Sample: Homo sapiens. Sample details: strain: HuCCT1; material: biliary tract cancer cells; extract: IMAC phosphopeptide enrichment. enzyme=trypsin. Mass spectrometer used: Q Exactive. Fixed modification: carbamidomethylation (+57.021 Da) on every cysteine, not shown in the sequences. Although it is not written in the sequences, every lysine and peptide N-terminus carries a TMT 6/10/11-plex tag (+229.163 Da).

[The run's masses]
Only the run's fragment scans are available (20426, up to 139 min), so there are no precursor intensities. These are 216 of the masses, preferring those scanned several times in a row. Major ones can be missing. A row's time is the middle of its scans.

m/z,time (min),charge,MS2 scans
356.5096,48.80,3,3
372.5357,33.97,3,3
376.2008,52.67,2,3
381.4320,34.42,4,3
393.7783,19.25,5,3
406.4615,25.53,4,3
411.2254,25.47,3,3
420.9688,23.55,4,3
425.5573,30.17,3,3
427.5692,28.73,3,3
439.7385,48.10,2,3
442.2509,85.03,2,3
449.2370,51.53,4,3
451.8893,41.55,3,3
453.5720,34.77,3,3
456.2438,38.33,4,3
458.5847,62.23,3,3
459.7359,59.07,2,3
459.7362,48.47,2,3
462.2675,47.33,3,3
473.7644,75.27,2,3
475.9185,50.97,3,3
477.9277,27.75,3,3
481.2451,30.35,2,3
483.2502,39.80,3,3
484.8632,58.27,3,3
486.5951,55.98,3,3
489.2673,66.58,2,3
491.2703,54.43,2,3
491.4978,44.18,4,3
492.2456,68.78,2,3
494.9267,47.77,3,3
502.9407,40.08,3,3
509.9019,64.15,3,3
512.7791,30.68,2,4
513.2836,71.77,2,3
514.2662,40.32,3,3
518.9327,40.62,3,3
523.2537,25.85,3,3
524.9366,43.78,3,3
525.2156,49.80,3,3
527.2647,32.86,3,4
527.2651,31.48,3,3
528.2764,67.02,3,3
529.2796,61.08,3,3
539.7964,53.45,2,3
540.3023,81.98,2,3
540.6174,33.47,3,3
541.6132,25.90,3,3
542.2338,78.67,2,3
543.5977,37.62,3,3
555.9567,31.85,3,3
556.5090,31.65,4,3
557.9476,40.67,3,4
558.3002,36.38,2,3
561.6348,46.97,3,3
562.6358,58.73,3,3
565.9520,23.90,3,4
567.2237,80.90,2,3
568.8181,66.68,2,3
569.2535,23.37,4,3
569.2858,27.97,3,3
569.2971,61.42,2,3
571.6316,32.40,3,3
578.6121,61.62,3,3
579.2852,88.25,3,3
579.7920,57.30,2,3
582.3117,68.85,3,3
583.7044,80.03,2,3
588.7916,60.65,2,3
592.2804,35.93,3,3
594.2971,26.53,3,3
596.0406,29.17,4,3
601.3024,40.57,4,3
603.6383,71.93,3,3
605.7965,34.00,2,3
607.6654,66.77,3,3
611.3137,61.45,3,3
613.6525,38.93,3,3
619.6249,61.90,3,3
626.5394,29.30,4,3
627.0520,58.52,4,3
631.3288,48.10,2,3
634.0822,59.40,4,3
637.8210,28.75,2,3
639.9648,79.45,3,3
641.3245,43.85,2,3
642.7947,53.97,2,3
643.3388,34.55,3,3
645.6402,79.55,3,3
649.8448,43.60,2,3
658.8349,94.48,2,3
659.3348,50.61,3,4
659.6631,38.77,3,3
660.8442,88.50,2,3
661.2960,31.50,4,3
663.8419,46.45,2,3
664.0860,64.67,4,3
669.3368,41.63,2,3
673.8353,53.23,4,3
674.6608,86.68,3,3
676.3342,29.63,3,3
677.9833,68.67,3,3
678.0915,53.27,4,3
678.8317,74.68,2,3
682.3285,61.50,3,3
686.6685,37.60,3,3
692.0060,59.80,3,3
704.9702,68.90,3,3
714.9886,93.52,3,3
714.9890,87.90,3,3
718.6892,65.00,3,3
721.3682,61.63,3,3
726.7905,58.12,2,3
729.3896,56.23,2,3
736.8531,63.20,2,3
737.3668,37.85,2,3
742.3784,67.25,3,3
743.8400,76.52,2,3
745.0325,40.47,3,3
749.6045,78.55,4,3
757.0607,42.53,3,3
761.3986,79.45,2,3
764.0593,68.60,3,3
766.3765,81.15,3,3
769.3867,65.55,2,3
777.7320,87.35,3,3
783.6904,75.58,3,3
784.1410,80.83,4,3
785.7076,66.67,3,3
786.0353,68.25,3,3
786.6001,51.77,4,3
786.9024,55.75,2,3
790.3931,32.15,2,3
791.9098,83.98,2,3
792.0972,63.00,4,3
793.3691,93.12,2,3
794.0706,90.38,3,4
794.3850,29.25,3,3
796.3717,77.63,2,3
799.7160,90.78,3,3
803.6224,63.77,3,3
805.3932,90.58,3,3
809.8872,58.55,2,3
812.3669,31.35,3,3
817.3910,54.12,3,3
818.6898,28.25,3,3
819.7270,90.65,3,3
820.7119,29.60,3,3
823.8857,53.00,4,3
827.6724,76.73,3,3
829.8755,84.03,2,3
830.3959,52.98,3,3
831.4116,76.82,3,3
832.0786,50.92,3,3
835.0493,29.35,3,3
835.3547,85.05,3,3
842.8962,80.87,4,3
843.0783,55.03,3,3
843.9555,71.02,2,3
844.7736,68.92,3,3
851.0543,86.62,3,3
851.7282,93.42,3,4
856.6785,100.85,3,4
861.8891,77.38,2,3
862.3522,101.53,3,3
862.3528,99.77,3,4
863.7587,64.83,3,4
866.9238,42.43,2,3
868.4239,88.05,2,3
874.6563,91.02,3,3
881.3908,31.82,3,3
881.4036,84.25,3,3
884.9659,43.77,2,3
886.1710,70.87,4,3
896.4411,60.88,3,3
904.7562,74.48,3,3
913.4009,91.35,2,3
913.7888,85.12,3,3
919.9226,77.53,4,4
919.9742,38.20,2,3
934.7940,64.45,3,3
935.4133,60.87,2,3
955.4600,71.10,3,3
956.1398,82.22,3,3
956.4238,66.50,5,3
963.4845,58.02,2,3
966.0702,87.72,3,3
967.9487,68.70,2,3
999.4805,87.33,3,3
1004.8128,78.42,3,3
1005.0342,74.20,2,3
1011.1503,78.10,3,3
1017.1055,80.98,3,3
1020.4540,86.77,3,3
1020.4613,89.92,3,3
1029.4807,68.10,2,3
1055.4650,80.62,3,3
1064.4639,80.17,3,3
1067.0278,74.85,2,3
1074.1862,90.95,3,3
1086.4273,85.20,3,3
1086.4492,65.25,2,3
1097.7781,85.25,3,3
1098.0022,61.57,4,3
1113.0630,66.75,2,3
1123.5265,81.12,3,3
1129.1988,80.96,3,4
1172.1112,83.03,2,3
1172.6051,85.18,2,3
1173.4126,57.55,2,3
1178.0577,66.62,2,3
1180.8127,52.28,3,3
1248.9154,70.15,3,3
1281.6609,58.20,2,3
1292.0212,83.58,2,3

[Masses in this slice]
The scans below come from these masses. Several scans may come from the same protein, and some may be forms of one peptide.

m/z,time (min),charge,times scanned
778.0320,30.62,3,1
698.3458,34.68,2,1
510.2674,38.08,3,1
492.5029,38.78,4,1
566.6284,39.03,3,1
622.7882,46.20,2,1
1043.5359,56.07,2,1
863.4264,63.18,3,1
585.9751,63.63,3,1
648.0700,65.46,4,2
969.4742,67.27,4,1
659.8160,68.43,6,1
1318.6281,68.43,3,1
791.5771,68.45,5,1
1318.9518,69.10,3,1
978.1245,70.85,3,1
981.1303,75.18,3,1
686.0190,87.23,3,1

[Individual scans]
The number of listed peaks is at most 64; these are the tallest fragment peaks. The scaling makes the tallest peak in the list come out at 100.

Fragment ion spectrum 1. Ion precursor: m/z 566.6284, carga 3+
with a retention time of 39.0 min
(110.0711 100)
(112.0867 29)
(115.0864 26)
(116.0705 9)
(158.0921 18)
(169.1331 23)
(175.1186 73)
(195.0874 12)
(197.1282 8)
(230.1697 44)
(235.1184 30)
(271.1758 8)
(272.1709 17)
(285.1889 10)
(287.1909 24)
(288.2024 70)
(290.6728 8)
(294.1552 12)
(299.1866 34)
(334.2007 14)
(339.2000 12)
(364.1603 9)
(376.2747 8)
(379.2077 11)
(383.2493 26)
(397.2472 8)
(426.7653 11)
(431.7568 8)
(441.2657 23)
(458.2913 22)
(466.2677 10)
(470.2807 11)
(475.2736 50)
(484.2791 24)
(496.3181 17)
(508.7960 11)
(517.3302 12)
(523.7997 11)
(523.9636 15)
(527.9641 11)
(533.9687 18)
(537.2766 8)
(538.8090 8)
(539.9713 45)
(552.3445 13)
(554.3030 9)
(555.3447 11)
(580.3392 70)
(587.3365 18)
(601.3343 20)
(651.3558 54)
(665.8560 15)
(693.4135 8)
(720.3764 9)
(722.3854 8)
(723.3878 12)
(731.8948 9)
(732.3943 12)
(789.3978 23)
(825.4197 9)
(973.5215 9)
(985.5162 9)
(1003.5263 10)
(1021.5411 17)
Proposed peptide: GPGRPVSS[+79.9663]PHELR, probability 80%; alternatively GPGRPVS[+79.9663]SPHELR, probability 15%
The site of the modification is ambiguous.
Source protein: Protein SPT2 homolog (SPTY2D1, Q68D10)
Fragment matches (first sequence):
175.1186  y1
288.2024  y2
554.3030  y4
651.3558  y5
287.1909  b1
441.2657  b3
299.1866  b4^2
397.2472  b6^2
158.0921  y1-NH3
271.1758  y2-NH3
537.2766  y4-NH3
720.3764  y6-H3PO4
1003.5263  y9-H3PO4
580.3392  b4-NH3
290.6728  b4-NH3^2
339.2000  b5-NH3^2
431.7568  b7-H2O^2
475.2736  b8-H3PO4^2
523.7997  b9-H3PO4^2
533.9687  parent-H3PO4^3
169.1331  int PV-CO
197.1282  int PV
235.1184  int PH
364.1603  int PHE
110.0711  immonium H
112.0867  immonium R-NH3
230.1697  cleaved tag

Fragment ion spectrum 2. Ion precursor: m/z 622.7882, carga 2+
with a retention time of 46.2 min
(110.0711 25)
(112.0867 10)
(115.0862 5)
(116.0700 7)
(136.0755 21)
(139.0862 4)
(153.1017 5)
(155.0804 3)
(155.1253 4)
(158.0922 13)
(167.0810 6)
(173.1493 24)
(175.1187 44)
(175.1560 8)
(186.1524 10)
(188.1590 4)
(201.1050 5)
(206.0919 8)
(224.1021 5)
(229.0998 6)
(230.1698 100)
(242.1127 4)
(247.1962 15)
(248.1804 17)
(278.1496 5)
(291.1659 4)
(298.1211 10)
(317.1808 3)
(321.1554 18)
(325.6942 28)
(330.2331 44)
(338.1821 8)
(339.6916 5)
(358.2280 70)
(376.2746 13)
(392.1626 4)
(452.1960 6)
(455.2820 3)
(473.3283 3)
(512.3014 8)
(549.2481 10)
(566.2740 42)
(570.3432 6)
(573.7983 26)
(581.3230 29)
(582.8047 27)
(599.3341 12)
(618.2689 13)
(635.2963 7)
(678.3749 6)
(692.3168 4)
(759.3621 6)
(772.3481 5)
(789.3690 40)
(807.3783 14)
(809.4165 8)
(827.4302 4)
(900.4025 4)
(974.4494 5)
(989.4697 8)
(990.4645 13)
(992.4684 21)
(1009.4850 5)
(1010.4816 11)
Proposed peptide: QPGS[+79.9663]PMYR, probability 99%
Source protein: Ubiquitin carboxyl-terminal hydrolase 36 (USP36, Q9P275)
Fragment matches:
175.1187  y1
338.1821  y2
566.2740  y4
358.2280  b1
455.2820  b2
512.3014  b3
158.0922  y1-NH3
321.1554  y2-NH3
452.1960  y3-NH3
549.2481  y4-NH3
635.2963  y5-H3PO4
692.3168  y6-H3PO4
789.3690  y7-H3PO4
581.3230  b4-H3PO4
678.3749  b5-H3PO4
809.4165  b6-H3PO4
330.2331  a1
573.7983  parent-H3PO4^2
155.0804  int PG
201.1050  int PM-CO
229.0998  int PM
392.1626  int PMY
112.0867  immonium R-NH3
136.0755  immonium Y
230.1698  cleaved tag

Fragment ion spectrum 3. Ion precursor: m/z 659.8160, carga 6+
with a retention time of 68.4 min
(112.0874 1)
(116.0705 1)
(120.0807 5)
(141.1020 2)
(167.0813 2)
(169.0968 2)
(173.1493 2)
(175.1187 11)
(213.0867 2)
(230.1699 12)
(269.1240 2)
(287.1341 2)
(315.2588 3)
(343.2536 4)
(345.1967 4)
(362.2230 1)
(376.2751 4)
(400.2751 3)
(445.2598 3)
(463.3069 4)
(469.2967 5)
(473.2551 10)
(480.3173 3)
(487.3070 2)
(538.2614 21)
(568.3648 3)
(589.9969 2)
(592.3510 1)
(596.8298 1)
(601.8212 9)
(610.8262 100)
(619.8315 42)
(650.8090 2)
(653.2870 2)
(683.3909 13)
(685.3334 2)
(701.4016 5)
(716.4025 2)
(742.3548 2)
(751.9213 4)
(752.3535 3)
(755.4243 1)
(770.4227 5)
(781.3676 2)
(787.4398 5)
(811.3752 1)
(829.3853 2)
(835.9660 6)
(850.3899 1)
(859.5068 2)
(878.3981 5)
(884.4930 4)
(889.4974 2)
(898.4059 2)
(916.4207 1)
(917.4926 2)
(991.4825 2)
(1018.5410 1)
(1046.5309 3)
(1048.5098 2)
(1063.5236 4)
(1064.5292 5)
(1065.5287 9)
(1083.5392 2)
Proposed peptide: DQPDGSSLS[+79.9663]PAQS[+79.9663]PSQSQPPAASSLREPGLESK, probability 50%; alternatively DQPDGSSLS[+79.9663]PAQSPS[+79.9663]QSQPPAASSLREPGLESK, probability 10%; alternatively DQPDGSSLS[+79.9663]PAQSPSQS[+79.9663]QPPAASSLREPGLESK, probability 10%; alternatively DQPDGSSLSPAQS[+79.9663]PS[+79.9663]QSQPPAASSLREPGLESK, probability 5%
The site of the modification is ambiguous.
Source protein: Myosin phosphatase Rho-interacting protein (MPRIP, Q6WCQ1), if the peptide is right
Fragment matches (first sequence):
376.2751  y1
463.3069  y2
592.3510  y3
859.5068  y6
716.4025  y11^2
751.9213  y12^2
787.4398  y13^2
835.9660  y14^2
884.4930  y15^2
589.9969  y15^3
345.1967  b1
473.2551  b2
685.3334  b4
742.3548  b5
829.3853  b6
916.4207  b7
811.3752  b6-H2O
898.4059  b7-H2O
445.2598  a2
112.0874  immonium R-NH3
230.1699  cleaved tag

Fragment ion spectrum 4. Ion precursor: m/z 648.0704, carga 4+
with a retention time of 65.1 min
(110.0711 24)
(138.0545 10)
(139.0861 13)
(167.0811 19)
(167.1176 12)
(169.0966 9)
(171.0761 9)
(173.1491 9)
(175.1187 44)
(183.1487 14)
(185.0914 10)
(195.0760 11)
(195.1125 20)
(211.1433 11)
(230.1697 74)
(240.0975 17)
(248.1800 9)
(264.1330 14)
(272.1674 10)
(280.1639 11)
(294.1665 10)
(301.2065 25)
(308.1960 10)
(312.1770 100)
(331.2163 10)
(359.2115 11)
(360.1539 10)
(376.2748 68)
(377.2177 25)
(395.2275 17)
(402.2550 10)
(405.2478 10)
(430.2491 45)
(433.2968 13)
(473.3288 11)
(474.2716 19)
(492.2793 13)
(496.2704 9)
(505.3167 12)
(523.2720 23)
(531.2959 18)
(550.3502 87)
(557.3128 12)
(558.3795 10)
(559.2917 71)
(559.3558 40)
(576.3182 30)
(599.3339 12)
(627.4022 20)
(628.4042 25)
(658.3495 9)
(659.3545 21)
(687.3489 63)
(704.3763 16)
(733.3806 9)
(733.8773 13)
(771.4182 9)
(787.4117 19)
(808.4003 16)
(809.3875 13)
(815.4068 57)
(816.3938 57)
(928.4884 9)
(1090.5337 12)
Proposed peptide: AEEQQLPPPLS[+79.9663]PPSPSTPNHR via the M+1 peak, probability 50%; alternatively AEEQQLPPPLSPPS[+79.9663]PSTPNHR via the M+1 peak, probability 40%; alternatively AEEQQLPPPLS[+79.9663]PPSPSTPN[+0.9840]HR, probability 5%
Source protein: Myosin phosphatase Rho-interacting protein (MPRIP, Q6WCQ1)
Fragment matches (first sequence):
175.1187  y1
312.1770  y2
523.2720  y4
808.4003  y7
301.2065  b1
430.2491  b2
559.2917  b3
687.3489  b4
815.4068  b5
928.4884  b6
294.1665  y2-H2O
733.3806  y14-H3PO4^2
402.2550  a2
531.2959  a3
659.3545  a4
787.4117  a5
308.1960  int LPP
405.2478  int LPPP
110.0711  immonium H
230.1697  cleaved tag
733.8773  y14-H3PO4^2+i

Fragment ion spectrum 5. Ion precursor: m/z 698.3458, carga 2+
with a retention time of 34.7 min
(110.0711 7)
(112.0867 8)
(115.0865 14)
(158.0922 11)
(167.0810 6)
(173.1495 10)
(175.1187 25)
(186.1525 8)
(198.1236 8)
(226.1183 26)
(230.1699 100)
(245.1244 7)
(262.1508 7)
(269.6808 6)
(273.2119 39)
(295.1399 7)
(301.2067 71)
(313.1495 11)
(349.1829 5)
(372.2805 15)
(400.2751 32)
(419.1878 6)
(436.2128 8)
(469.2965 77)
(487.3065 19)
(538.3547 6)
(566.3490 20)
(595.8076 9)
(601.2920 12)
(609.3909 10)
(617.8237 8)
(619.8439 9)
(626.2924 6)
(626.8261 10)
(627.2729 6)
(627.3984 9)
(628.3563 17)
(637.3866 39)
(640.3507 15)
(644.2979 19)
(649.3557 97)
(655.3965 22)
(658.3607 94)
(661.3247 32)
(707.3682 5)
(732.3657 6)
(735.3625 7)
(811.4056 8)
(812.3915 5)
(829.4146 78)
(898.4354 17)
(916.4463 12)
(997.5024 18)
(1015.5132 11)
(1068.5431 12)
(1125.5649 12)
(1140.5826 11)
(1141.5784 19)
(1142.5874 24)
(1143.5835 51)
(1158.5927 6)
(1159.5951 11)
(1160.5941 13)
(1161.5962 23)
Proposed peptide: AVS[+79.9663]PAPQSSSR, probability 99%
Source protein: Ubiquitin carboxyl-terminal hydrolase 36 (USP36, Q9P275)
Fragment matches:
175.1187  y1
262.1508  y2
349.1829  y3
436.2128  y4
661.3247  y6
732.3657  y7
829.4146  y8
301.2067  b1
400.2751  b2
735.3625  b5
158.0922  y1-NH3
245.1244  y2-NH3
419.1878  y4-NH3
644.2979  y6-NH3
811.4056  y8-H2O
812.3915  y8-NH3
898.4354  y9-H3PO4
997.5024  y10-H3PO4
469.2965  b3-H3PO4
566.3490  b4-H3PO4
637.3866  b5-H3PO4
273.2119  a1
372.2805  a2
707.3682  a5
649.3557  parent-H3PO4^2
198.1236  int PQ-CO
226.1183  int PQ
295.1399  int PQS-H2O
313.1495  int PQS
112.0867  immonium R-NH3
230.1699  cleaved tag

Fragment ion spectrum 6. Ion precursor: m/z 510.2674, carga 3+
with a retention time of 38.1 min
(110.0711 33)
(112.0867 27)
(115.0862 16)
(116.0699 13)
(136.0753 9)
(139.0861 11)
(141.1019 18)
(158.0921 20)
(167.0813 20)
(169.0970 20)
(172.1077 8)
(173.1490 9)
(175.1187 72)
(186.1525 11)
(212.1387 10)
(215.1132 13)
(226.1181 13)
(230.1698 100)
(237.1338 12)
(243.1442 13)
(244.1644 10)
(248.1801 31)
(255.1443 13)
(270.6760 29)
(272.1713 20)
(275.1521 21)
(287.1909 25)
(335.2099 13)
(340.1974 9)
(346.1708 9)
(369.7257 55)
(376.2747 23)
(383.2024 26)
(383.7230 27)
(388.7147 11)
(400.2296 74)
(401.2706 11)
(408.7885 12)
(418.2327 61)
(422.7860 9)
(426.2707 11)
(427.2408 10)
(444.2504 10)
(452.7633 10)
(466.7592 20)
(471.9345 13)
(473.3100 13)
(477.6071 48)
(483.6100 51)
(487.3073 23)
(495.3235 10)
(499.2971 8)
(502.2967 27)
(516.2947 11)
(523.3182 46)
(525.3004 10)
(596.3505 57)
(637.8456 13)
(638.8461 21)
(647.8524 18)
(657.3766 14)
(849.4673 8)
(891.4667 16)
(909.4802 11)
Proposed peptide: GPRPES[+79.9663]PVPAGR, probability 99%
Source protein: Phosphatidylserine synthase 2 (PTDSS2, Q9BVG9)
Fragment matches:
175.1187  y1
400.2296  y4
499.2971  y5
596.3505  y6
287.1909  b1
270.6760  b3^2
383.7230  b5^2
158.0921  y1-NH3
215.1132  y2-NH3
383.2024  y4-NH3
891.4667  y9-H3PO4
523.3182  b3-NH3
418.2327  b6-H3PO4^2
466.7592  b7-H3PO4^2
516.2947  b8-H3PO4^2
477.6071  parent-H3PO4^3
226.1181  int PAG
112.0867  immonium R-NH3
230.1698  cleaved tag

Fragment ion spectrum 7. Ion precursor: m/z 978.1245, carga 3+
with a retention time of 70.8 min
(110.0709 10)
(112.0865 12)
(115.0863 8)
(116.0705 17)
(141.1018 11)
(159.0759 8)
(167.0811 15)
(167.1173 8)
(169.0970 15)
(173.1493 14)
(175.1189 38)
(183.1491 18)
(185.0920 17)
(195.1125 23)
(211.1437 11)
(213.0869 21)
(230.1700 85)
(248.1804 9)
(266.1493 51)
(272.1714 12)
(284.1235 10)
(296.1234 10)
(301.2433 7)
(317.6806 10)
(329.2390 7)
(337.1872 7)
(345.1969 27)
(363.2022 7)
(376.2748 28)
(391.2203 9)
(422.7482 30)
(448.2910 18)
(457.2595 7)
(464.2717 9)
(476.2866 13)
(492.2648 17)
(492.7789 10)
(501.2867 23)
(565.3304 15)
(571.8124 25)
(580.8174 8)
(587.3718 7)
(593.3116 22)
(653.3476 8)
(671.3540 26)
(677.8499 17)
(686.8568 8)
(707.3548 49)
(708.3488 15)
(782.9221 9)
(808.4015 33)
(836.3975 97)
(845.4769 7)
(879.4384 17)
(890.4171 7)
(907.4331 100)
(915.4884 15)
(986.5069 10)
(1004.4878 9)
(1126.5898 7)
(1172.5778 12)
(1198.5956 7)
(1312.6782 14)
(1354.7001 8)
Proposed peptide: DFTNEAPPAPLPDASAS[+79.9663]PLS[+79.9663]PHRR, probability 80%; alternatively DFTNEAPPAPLPDAS[+79.9663]ASPLS[+79.9663]PHRR, probability 15%
The site of the modification is ambiguous.
Source protein: Myosin phosphatase Rho-interacting protein (MPRIP, Q6WCQ1)
Fragment matches (first sequence):
175.1189  y1
565.3304  y4
345.1969  b1
492.2648  b2
593.3116  b3
707.3548  b4
836.3975  b5
907.4331  b6
1004.4878  b7
1172.5778  b9
317.6806  y5-H3PO4^2
422.7482  y7-H3PO4^2
464.2717  a2
808.4015  a5
879.4384  a6
266.1493  int APP
284.1235  int PDA
337.1872  int APPA
363.2022  int PPAP
391.2203  int PHR
476.2866  int PPAPL
110.0709  immonium H
112.0865  immonium R-NH3
230.1700  cleaved tag

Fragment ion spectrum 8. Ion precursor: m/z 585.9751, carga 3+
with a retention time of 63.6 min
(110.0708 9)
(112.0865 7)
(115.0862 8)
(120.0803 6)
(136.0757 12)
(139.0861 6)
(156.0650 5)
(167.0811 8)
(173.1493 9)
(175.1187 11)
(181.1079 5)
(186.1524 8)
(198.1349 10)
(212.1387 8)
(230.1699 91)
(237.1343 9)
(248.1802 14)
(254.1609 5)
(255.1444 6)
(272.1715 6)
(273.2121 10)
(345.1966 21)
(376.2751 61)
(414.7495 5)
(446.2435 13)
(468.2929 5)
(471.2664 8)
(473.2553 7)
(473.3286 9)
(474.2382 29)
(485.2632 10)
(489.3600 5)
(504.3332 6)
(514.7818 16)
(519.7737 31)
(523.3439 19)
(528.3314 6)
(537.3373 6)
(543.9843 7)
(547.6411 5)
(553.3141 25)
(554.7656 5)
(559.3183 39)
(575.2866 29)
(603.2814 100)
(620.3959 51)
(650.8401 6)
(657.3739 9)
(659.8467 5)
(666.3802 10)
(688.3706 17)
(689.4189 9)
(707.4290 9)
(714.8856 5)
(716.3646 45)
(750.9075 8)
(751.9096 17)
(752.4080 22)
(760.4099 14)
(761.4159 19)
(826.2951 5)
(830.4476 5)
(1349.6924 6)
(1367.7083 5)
Proposed peptide: DEEIPRS[+79.9663]PFK, probability 99%
Source protein: Filamin-B (FLNB, O75369)
Fragment matches:
376.2751  y1
523.3439  y2
620.3959  y3
345.1966  b1
474.2382  b2
603.2814  b3
716.3646  b4
485.2632  b6^2
689.4189  y4-H3PO4
528.3314  y7-H3PO4^2
657.3739  y9-H3PO4^2
519.7737  b7-H3PO4^2
446.2435  a2
575.2866  a3
688.3706  a4
553.3141  parent-H3PO4^3
254.1609  int PR
112.0865  immonium R-NH3
120.0803  immonium F
230.1699  cleaved tag

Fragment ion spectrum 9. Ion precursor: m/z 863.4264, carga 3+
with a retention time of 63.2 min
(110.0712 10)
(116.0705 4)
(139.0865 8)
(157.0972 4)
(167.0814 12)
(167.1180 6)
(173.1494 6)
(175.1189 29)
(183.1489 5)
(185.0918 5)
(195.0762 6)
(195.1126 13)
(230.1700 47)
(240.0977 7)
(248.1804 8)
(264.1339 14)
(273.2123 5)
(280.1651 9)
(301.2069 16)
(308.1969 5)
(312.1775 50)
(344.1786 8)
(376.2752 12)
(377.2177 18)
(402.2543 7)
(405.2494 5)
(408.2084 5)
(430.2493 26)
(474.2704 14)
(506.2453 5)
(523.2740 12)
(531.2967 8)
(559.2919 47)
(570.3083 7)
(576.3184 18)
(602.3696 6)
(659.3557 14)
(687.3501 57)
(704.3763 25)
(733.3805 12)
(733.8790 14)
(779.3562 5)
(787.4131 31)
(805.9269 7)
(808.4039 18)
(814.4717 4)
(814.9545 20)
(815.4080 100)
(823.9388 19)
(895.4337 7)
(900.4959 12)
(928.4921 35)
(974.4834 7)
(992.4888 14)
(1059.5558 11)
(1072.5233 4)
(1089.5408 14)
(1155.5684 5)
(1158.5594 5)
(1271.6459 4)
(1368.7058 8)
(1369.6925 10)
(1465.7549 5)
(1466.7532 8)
Proposed peptide: AEEQQLPPPLS[+79.9663]PPSPSTPNHR, probability 99%
Source protein: Myosin phosphatase Rho-interacting protein (MPRIP, Q6WCQ1)
Fragment matches:
175.1189  y1
312.1775  y2
523.2740  y4
808.4039  y7
895.4337  y8
992.4888  y9
1089.5408  y10
301.2069  b1
430.2493  b2
559.2919  b3
687.3501  b4
815.4080  b5
928.4921  b6
408.2084  y3-H2O
506.2453  y4-NH3
974.4834  y9-H2O
1072.5233  y10-NH3
1158.5594  y11-H3PO4
1271.6459  y12-H3PO4
1368.7058  y13-H3PO4
1465.7549  y14-H3PO4
733.3805  y14-H3PO4^2
273.2123  a1
402.2543  a2
531.2967  a3
659.3557  a4
787.4131  a5
900.4959  a6
157.0972  int PS-CO
167.0814  int PS-H2O
167.1180  int PP-CO
185.0918  int PS
195.1126  int PP
308.1969  int LPP
405.2494  int LPPP
110.0712  immonium H
230.1700  cleaved tag
733.8790  y14-H3PO4^2+i
1466.7532  y14-H3PO4+i

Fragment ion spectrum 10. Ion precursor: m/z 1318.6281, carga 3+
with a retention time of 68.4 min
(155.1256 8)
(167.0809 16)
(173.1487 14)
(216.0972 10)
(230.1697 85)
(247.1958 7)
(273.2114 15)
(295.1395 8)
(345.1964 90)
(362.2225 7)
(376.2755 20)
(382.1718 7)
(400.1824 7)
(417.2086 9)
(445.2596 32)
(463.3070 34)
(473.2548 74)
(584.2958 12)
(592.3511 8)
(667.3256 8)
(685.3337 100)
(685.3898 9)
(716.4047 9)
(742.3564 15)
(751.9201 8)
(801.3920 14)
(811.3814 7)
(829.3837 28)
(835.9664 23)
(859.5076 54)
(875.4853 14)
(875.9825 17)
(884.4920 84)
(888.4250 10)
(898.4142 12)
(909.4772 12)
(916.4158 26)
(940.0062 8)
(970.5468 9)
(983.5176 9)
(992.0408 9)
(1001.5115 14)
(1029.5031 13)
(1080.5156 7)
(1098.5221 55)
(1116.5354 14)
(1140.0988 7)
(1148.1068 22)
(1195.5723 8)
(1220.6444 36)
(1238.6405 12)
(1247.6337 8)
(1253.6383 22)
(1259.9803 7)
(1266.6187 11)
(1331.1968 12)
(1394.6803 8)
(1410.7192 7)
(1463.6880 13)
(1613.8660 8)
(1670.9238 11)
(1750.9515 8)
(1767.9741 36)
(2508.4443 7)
Proposed peptide: DQPDGSSLS[+79.9663]PAQS[+79.9663]PSQSQPPAASSLREPGLESK, probability 90%
Source protein: Myosin phosphatase Rho-interacting protein (MPRIP, Q6WCQ1)
Fragment matches:
376.2755  y1
463.3070  y2
592.3511  y3
859.5076  y6
716.4047  y11^2
751.9201  y12^2
1670.9238  y14
835.9664  y14^2
1767.9741  y15
884.4920  y15^2
992.0408  y17^2
1148.1068  y20^2
345.1964  b1
473.2548  b2
685.3337  b4
742.3564  b5
829.3837  b6
916.4158  b7
1029.5031  b8
970.5468  y7-H2O
1750.9515  y15-NH3
875.4853  y15-H2O^2
875.9825  y15-NH3^2
940.0062  y16-NH3^2
983.5176  y17-NH3^2
667.3256  b4-H2O
811.3814  b6-H2O
898.4142  b7-H2O
1098.5221  b9-H3PO4
1195.5723  b10-H3PO4
1266.6187  b11-H3PO4
1394.6803  b12-H3PO4
445.2596  a2
801.3920  a6
888.4250  a7
1001.5115  a8
216.0972  int SQ
400.1824  int PSQS
230.1697  cleaved tag

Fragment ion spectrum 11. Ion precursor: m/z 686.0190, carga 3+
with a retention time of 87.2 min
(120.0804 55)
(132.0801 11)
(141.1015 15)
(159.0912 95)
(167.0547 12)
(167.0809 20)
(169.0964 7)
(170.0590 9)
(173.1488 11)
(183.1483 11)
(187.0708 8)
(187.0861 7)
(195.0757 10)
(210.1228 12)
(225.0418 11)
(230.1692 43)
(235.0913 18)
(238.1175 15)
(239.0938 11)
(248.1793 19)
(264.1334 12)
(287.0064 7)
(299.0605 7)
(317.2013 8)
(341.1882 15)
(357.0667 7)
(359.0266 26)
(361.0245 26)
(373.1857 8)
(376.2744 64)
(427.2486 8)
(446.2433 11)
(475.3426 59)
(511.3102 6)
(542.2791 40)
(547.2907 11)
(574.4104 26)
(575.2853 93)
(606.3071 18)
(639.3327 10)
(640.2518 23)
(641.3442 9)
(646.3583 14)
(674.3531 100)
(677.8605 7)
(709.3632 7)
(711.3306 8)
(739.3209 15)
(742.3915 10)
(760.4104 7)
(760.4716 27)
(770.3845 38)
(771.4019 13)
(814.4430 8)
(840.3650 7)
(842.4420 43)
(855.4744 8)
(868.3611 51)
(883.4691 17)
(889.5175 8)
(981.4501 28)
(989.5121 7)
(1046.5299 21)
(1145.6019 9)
Proposed peptide: S[+79.9663]QDVELWEGEVVK, probability 99%
Source protein: LIM domain and actin-binding protein 1 (LIMA1, Q9UHB6)
Fragment matches:
376.2744  y1
475.3426  y2
574.4104  y3
760.4716  y5
889.5175  y6
640.2518  b3
739.3209  b4
868.3611  b5
981.4501  b6
427.2486  b2-H3PO4
542.2791  b3-H3PO4
641.3442  b4-H3PO4
770.3845  b5-H3PO4
883.4691  b6-H3PO4
840.3650  a5
159.0912  immonium W
230.1692  cleaved tag

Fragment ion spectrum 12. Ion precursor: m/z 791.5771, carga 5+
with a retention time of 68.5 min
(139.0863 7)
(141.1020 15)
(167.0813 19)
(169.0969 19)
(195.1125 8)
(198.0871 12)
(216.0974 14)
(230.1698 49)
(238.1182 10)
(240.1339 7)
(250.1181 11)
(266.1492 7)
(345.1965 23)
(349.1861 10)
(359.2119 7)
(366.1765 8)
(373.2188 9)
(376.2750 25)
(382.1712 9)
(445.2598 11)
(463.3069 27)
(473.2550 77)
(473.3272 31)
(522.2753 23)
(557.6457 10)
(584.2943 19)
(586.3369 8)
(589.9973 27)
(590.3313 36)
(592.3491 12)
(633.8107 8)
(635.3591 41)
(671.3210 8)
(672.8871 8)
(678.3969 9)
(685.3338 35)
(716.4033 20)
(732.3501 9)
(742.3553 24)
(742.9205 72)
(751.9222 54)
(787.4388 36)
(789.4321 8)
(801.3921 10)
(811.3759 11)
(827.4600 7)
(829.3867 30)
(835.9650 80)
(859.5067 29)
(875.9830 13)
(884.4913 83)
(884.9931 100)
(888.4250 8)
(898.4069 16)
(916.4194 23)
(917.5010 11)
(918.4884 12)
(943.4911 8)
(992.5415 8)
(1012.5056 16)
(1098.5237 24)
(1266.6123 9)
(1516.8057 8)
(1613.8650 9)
Same neutral mass as scan 10, in a different charge state and at about the same time. The peaks in common include that scan's y1, y2, y3, y6, y11^2, y12^2, y14^2 and y15^2.
Proposed peptide: DQPDGSSLS[+79.9663]PAQS[+79.9663]PSQSQPPAASSLREPGLESK, probability 65%; alternatively DQPDGSSLS[+79.9663]PAQSPS[+79.9663]QSQPPAASSLREPGLESK, probability 15%; alternatively DQPDGSSLS[+79.9663]PAQSPSQS[+79.9663]QPPAASSLREPGLESK, probability 15%
The site of the modification is ambiguous.
Source protein: Myosin phosphatase Rho-interacting protein (MPRIP, Q6WCQ1)
Fragment matches (first sequence):
376.2750  y1
463.3069  y2
592.3491  y3
859.5067  y6
672.8871  y10^2
716.4033  y11^2
751.9222  y12^2
787.4388  y13^2
835.9650  y14^2
557.6457  y14^3
884.4913  y15^2
589.9973  y15^3
345.1965  b1
473.2550  b2
685.3338  b4
742.3553  b5
829.3867  b6
916.4194  b7
373.2188  y5-NH3^2
742.9205  y12-H2O^2
827.4600  y14-NH3^2
875.9830  y15-NH3^2
811.3759  b6-H2O
898.4069  b7-H2O
1098.5237  b9-H3PO4
1266.6123  b11-H3PO4
445.2598  a2
801.3921  a6
888.4250  a7
141.1020  int PA-CO
169.0969  int PA
195.1125  int PP
198.0871  int SQ-H2O
216.0974  int SQ
240.1339  int PAA
266.1492  int PPA
230.1698  cleaved tag
590.3313  y15^3+i
884.9931  y15^2+i

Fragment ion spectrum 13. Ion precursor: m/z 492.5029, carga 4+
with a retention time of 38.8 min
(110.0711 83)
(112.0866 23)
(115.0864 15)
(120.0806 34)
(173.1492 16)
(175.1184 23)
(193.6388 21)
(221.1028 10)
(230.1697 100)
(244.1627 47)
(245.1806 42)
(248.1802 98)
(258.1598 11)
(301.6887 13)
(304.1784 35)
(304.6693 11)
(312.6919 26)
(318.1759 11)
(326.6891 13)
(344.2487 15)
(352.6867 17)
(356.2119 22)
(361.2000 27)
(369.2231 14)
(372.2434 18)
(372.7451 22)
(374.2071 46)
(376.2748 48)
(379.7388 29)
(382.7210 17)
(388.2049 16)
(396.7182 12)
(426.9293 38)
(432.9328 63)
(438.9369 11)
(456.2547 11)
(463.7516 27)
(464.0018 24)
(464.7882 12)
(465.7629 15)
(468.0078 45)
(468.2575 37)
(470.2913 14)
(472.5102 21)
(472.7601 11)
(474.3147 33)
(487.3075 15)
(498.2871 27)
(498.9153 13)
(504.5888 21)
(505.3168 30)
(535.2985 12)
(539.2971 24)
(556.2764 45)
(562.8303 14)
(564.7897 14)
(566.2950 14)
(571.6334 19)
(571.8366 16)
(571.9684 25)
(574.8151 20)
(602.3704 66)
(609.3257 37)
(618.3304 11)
Proposed peptide: REHS[+79.9663]AFGDRPEK, probability 99%
Source protein: Protein transport protein Sec16A (SEC16A, O15027)
Fragment matches:
376.2748  y1
505.3168  y2
602.3704  y3
301.6887  y3^2
379.7388  y4^2
465.7629  y6^2
539.2971  y7^2
574.8151  y8^2
193.6388  b1^2
258.1598  b2^2
326.6891  b3^2
487.3075  y2-H2O
609.3257  y9-H3PO4^2
498.2871  b2-NH3
318.1759  b3-NH3^2
361.2000  b4-H3PO4^2
396.7182  b5-H3PO4^2
556.2764  b8-H3PO4^2
468.0078  parent-H3PO4^4
110.0711  immonium H
112.0866  immonium R-NH3
120.0806  immonium F
230.1697  cleaved tag
468.2575  parent-H3PO4^4+i

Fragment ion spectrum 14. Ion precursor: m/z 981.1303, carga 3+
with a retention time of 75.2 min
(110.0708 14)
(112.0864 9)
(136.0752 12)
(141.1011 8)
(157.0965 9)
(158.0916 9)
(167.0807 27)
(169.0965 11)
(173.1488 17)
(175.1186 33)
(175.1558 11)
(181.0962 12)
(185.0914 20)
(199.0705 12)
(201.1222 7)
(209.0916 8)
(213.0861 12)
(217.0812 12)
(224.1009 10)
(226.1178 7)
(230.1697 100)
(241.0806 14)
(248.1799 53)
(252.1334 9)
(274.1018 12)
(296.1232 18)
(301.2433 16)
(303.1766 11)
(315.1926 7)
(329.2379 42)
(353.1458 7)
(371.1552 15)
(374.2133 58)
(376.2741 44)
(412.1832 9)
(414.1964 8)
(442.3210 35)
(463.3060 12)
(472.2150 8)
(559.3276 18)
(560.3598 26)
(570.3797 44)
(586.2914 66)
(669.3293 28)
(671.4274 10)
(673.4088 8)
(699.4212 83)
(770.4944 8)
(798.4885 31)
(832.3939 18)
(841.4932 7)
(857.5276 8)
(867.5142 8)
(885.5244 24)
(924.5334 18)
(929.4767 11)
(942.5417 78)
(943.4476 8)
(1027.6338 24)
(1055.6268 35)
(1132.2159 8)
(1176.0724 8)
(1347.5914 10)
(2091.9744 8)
Proposed peptide: VIQEVSGLPSEGASEGNQYT[+79.9663]PDAQR, probability 99%
Source protein: Actin filament-associated protein 1-like 2 (AFAP1L2, Q8N4X5)
Fragment matches:
175.1186  y1
303.1766  y2
374.2133  y3
586.2914  y5
329.2379  b1
442.3210  b2
570.3797  b3
699.4212  b4
798.4885  b5
885.5244  b6
942.5417  b7
1055.6268  b8
158.0916  y1-NH3
472.2150  y4-NH3
669.3293  y6-H3PO4
832.3939  y7-H3PO4
1347.5914  y12-H3PO4
867.5142  b6-H2O
924.5334  b7-H2O
301.2433  a1
671.4274  a4
770.4944  a5
857.5276  a6
1027.6338  a8
157.0965  int PS-CO
167.0807  int PS-H2O
185.0914  int PS
199.0705  int SE-H2O
213.0861  int PD
217.0812  int SE
274.1018  int SEG
371.1552  int PSEG
412.1832  int PDAQ
112.0864  immonium R-NH3
136.0752  immonium Y
230.1697  cleaved tag

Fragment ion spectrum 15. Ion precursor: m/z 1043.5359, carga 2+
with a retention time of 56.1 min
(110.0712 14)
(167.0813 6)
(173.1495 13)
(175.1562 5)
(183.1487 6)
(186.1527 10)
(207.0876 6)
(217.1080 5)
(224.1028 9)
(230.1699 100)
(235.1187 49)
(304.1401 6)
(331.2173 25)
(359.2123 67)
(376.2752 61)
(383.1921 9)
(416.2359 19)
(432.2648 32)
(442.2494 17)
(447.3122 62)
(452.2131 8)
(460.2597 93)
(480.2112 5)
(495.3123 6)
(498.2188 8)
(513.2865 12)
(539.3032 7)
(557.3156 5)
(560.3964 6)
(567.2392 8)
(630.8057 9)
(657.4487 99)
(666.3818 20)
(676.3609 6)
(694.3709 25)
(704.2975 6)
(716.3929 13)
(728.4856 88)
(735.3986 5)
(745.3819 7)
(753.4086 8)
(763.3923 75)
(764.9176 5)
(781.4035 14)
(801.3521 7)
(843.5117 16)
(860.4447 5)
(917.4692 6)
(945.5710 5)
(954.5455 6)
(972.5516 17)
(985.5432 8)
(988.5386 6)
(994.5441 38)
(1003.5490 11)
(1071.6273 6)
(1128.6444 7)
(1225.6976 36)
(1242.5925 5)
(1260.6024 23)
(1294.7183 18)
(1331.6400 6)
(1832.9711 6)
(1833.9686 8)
Proposed peptide: ETPHS[+79.9663]PGVEDAPIAK, probability 99%
Source protein: LIM domain and actin-binding protein 1 (LIMA1, Q9UHB6)
Fragment matches:
376.2752  y1
447.3122  y2
560.3964  y3
657.4487  y4
728.4856  y5
843.5117  y6
972.5516  y7
1071.6273  y8
1128.6444  y9
1225.6976  y10
359.2123  b1
460.2597  b2
557.3156  b3
694.3709  b4
954.5455  y7-H2O
1294.7183  y11-H3PO4
716.3929  y12-H3PO4^2
764.9176  y13-H3PO4^2
442.2494  b2-H2O
539.3032  b3-H2O
676.3609  b4-H2O
763.3923  b5-H3PO4
860.4447  b6-H3PO4
917.4692  b7-H3PO4
1260.6024  b10-H3PO4
630.8057  b10-H3PO4^2
1331.6400  b11-H3PO4
331.2173  a1
432.2648  a2
994.5441  parent-H3PO4^2
235.1187  int PH
383.1921  int PGVE
498.2188  int PGVED
110.0712  immonium H
230.1699  cleaved tag

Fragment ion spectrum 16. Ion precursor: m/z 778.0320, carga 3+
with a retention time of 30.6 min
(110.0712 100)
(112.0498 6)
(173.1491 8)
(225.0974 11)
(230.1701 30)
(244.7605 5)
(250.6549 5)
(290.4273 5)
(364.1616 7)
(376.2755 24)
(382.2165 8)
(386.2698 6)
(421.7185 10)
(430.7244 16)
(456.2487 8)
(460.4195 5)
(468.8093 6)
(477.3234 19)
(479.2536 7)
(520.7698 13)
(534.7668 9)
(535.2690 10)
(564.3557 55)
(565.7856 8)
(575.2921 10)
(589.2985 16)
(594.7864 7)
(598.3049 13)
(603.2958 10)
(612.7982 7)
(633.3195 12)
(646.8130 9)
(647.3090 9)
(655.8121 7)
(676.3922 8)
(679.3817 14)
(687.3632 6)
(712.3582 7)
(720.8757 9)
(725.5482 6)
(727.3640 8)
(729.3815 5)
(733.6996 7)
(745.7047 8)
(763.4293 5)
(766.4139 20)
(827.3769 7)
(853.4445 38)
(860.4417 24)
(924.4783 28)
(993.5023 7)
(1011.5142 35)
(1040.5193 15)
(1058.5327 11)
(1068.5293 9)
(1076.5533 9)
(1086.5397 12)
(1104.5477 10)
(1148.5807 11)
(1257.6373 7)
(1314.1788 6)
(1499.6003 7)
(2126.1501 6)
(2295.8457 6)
Proposed peptide: RGSSSSS[+79.9663]PEHSASSDSTK, probability 70%; alternatively RGSSSS[+79.9663]SPEHSASSDSTK, probability 15%
The site of the modification is ambiguous.
Source protein: Ubiquitin carboxyl-terminal hydrolase 36 (USP36, Q9P275)
Fragment matches (first sequence):
376.2755  y1
477.3234  y2
564.3557  y3
679.3817  y4
766.4139  y5
853.4445  y6
924.4783  y7
1011.5142  y8
1148.5807  y9
386.2698  b1
993.5023  y8-H2O
565.7856  y9-H2O^2
687.3632  b5-NH3
860.4417  b7-H3PO4
430.7244  b7-H3PO4^2
479.2536  b8-H3PO4^2
1086.5397  b9-H3PO4
655.8121  b11-H3PO4^2
225.0974  int HS
364.1616  int PEH
110.0712  immonium H
230.1701  cleaved tag

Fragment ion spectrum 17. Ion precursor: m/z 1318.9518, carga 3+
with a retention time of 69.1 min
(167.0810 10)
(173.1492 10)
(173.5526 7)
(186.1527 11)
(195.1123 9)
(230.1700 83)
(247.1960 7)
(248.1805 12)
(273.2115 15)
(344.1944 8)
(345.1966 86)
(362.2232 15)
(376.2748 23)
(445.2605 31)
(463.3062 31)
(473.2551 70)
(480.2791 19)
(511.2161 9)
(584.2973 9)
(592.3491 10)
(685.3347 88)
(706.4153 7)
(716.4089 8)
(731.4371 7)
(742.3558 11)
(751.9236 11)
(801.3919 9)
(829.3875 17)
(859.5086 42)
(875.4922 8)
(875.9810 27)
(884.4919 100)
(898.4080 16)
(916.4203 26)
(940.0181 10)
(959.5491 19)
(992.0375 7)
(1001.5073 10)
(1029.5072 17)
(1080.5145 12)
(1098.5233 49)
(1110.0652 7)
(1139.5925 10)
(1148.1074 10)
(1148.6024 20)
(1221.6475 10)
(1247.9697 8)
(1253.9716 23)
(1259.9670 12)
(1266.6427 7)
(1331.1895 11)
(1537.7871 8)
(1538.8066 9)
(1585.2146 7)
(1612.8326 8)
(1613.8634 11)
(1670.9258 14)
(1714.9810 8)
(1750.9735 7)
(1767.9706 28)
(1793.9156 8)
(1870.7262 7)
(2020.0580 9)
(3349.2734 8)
Proposed peptide: DQPDGSSLS[+79.9663]PAQS[+79.9663]PSQ[+0.9840]SQPPAASSLREPGLESK, probability 45%; alternatively DQPDGSSLS[+79.9663]PAQS[+79.9663]PSQSQPPAASSLREPGLESK via the M+1 peak, probability 25%; alternatively DQPDGSSLS[+79.9663]PAQ[+0.9840]S[+79.9663]PSQSQPPAASSLREPGLESK, probability 10%
Deamidation and a 13C precursor both add about 1 Da.
Source protein: Myosin phosphatase Rho-interacting protein (MPRIP, Q6WCQ1)
Fragment matches (first sequence):
376.2748  y1
463.3062  y2
592.3491  y3
859.5086  y6
716.4089  y11^2
751.9236  y12^2
1670.9258  y14
1767.9706  y15
884.4919  y15^2
992.0375  y17^2
1148.6024  y20^2
345.1966  b1
473.2551  b2
685.3347  b4
742.3558  b5
829.3875  b6
916.4203  b7
1029.5072  b8
875.4922  y15-H2O^2
875.9810  y15-NH3^2
1139.5925  y20-H2O^2
1331.1895  y24-H3PO4^2
898.4080  b7-H2O
1098.5233  b9-H3PO4
445.2605  a2
801.3919  a6
1001.5073  a8
195.1123  int PP
230.1700  cleaved tag

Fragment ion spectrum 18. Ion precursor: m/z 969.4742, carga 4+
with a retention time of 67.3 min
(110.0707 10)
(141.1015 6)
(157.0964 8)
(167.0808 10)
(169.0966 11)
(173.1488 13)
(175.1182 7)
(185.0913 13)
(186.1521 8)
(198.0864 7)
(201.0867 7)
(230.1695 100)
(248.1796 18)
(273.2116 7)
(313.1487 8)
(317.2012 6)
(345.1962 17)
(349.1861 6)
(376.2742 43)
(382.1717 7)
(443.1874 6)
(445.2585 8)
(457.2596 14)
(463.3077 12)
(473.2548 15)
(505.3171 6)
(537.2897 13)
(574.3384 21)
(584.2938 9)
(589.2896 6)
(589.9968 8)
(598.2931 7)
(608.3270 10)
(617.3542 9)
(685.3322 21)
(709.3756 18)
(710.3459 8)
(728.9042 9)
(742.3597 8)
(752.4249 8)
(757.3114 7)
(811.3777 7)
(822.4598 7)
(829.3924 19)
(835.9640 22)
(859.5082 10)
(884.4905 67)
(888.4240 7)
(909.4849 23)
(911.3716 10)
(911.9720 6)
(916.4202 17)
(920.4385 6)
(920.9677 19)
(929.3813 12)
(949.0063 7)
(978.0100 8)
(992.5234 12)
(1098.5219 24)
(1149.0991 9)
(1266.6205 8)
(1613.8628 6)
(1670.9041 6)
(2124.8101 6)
Proposed peptide: DQPDGSSLS[+79.9663]PAQSPSQSQ[+0.9840]PPAASSLREPGLESK, probability 45%; alternatively DQPDGSSLS[+79.9663]PAQSPSQSQPPAASSLREPGLESK via the M+1 peak, probability 35%
Deamidation and a 13C precursor both add about 1 Da.
Source protein: Myosin phosphatase Rho-interacting protein (MPRIP, Q6WCQ1), if the peptide is right
Fragment matches (first sequence):
376.2742  y1
463.3077  y2
859.5082  y6
1670.9041  y14
835.9640  y14^2
884.4905  y15^2
589.9968  y15^3
949.0063  y16^2
992.5234  y17^2
345.1962  b1
473.2548  b2
685.3322  b4
742.3597  b5
829.3924  b6
916.4202  b7
574.3384  y3-H2O
811.3777  b6-H2O
1098.5219  b9-H3PO4
1266.6205  b11-H3PO4
317.2012  a1
445.2585  a2
888.4240  a7
141.1015  int PA-CO
157.0964  int SP-CO
167.0808  int SP-H2O
169.0966  int PA
185.0913  int SP
313.1487  int QSP
230.1695  cleaved tag

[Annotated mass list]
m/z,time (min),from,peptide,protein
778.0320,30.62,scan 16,RGSSSSS[+79.9663]PEHSASSDSTK (site uncertain),USP36
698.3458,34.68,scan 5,AVS[+79.9663]PAPQSSSR,USP36
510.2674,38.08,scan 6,GPRPES[+79.9663]PVPAGR,PTDSS2
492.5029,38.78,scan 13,REHS[+79.9663]AFGDRPEK,SEC16A
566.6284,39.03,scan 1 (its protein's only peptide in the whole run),GPGRPVSS[+79.9663]PHELR (site uncertain),SPTY2D1 (rests on one peptide)
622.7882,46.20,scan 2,QPGS[+79.9663]PMYR,USP36
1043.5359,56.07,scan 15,ETPHS[+79.9663]PGVEDAPIAK,LIMA1
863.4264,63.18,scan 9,AEEQQLPPPLS[+79.9663]PPSPSTPNHR,MPRIP
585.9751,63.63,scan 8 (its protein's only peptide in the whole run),DEEIPRS[+79.9663]PFK,FLNB (rests on one peptide)
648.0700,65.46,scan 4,AEEQQLPPPLS[+79.9663]PPSPSTPNHR via the M+1 peak (modification uncertain),MPRIP
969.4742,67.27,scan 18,DQPDGSSLS[+79.9663]PAQSPSQSQ[+0.9840]PPAASSLREPGLESK (only a guess),"MPRIP, if the peptide is right"
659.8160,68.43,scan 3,DQPDGSSLS[+79.9663]PAQS[+79.9663]PSQSQPPAASSLREPGLESK (only a guess),"MPRIP, if the peptide is right"
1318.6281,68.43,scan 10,DQPDGSSLS[+79.9663]PAQS[+79.9663]PSQSQPPAASSLREPGLESK,MPRIP
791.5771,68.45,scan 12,DQPDGSSLS[+79.9663]PAQS[+79.9663]PSQSQPPAASSLREPGLESK (site uncertain),MPRIP
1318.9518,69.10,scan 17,DQPDGSSLS[+79.9663]PAQS[+79.9663]PSQ[+0.9840]SQPPAASSLREPGLESK (uncertain),MPRIP
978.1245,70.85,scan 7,DFTNEAPPAPLPDASAS[+79.9663]PLS[+79.9663]PHRR (site uncertain),MPRIP
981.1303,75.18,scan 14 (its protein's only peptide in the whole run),VIQEVSGLPSEGASEGNQYT[+79.9663]PDAQR,AFAP1L2 (rests on one peptide)
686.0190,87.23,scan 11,S[+79.9663]QDVELWEGEVVK,LIMA1

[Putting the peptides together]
- Scans 2, 5 and 16: 3 peptides of Ubiquitin carboxyl-terminal hydrolase 36 (USP36, Q9P275). These scans cover residues 608-625, 740-750 and 868-875 of its 1123 residues.
- Scans 4, 7, 9, 10, 12 and 17: 3 peptides of Myosin phosphatase Rho-interacting protein (MPRIP, Q6WCQ1). These scans cover residues 212-244, 279-299 and 346-369 of its 1025 residues. Scans 3 and 18 may belong here too.
- Scans 11 and 15: 2 peptides of LIM domain and actin-binding protein 1 (LIMA1, Q9UHB6). These scans cover residues 486-500 and 726-738 of its 759 residues.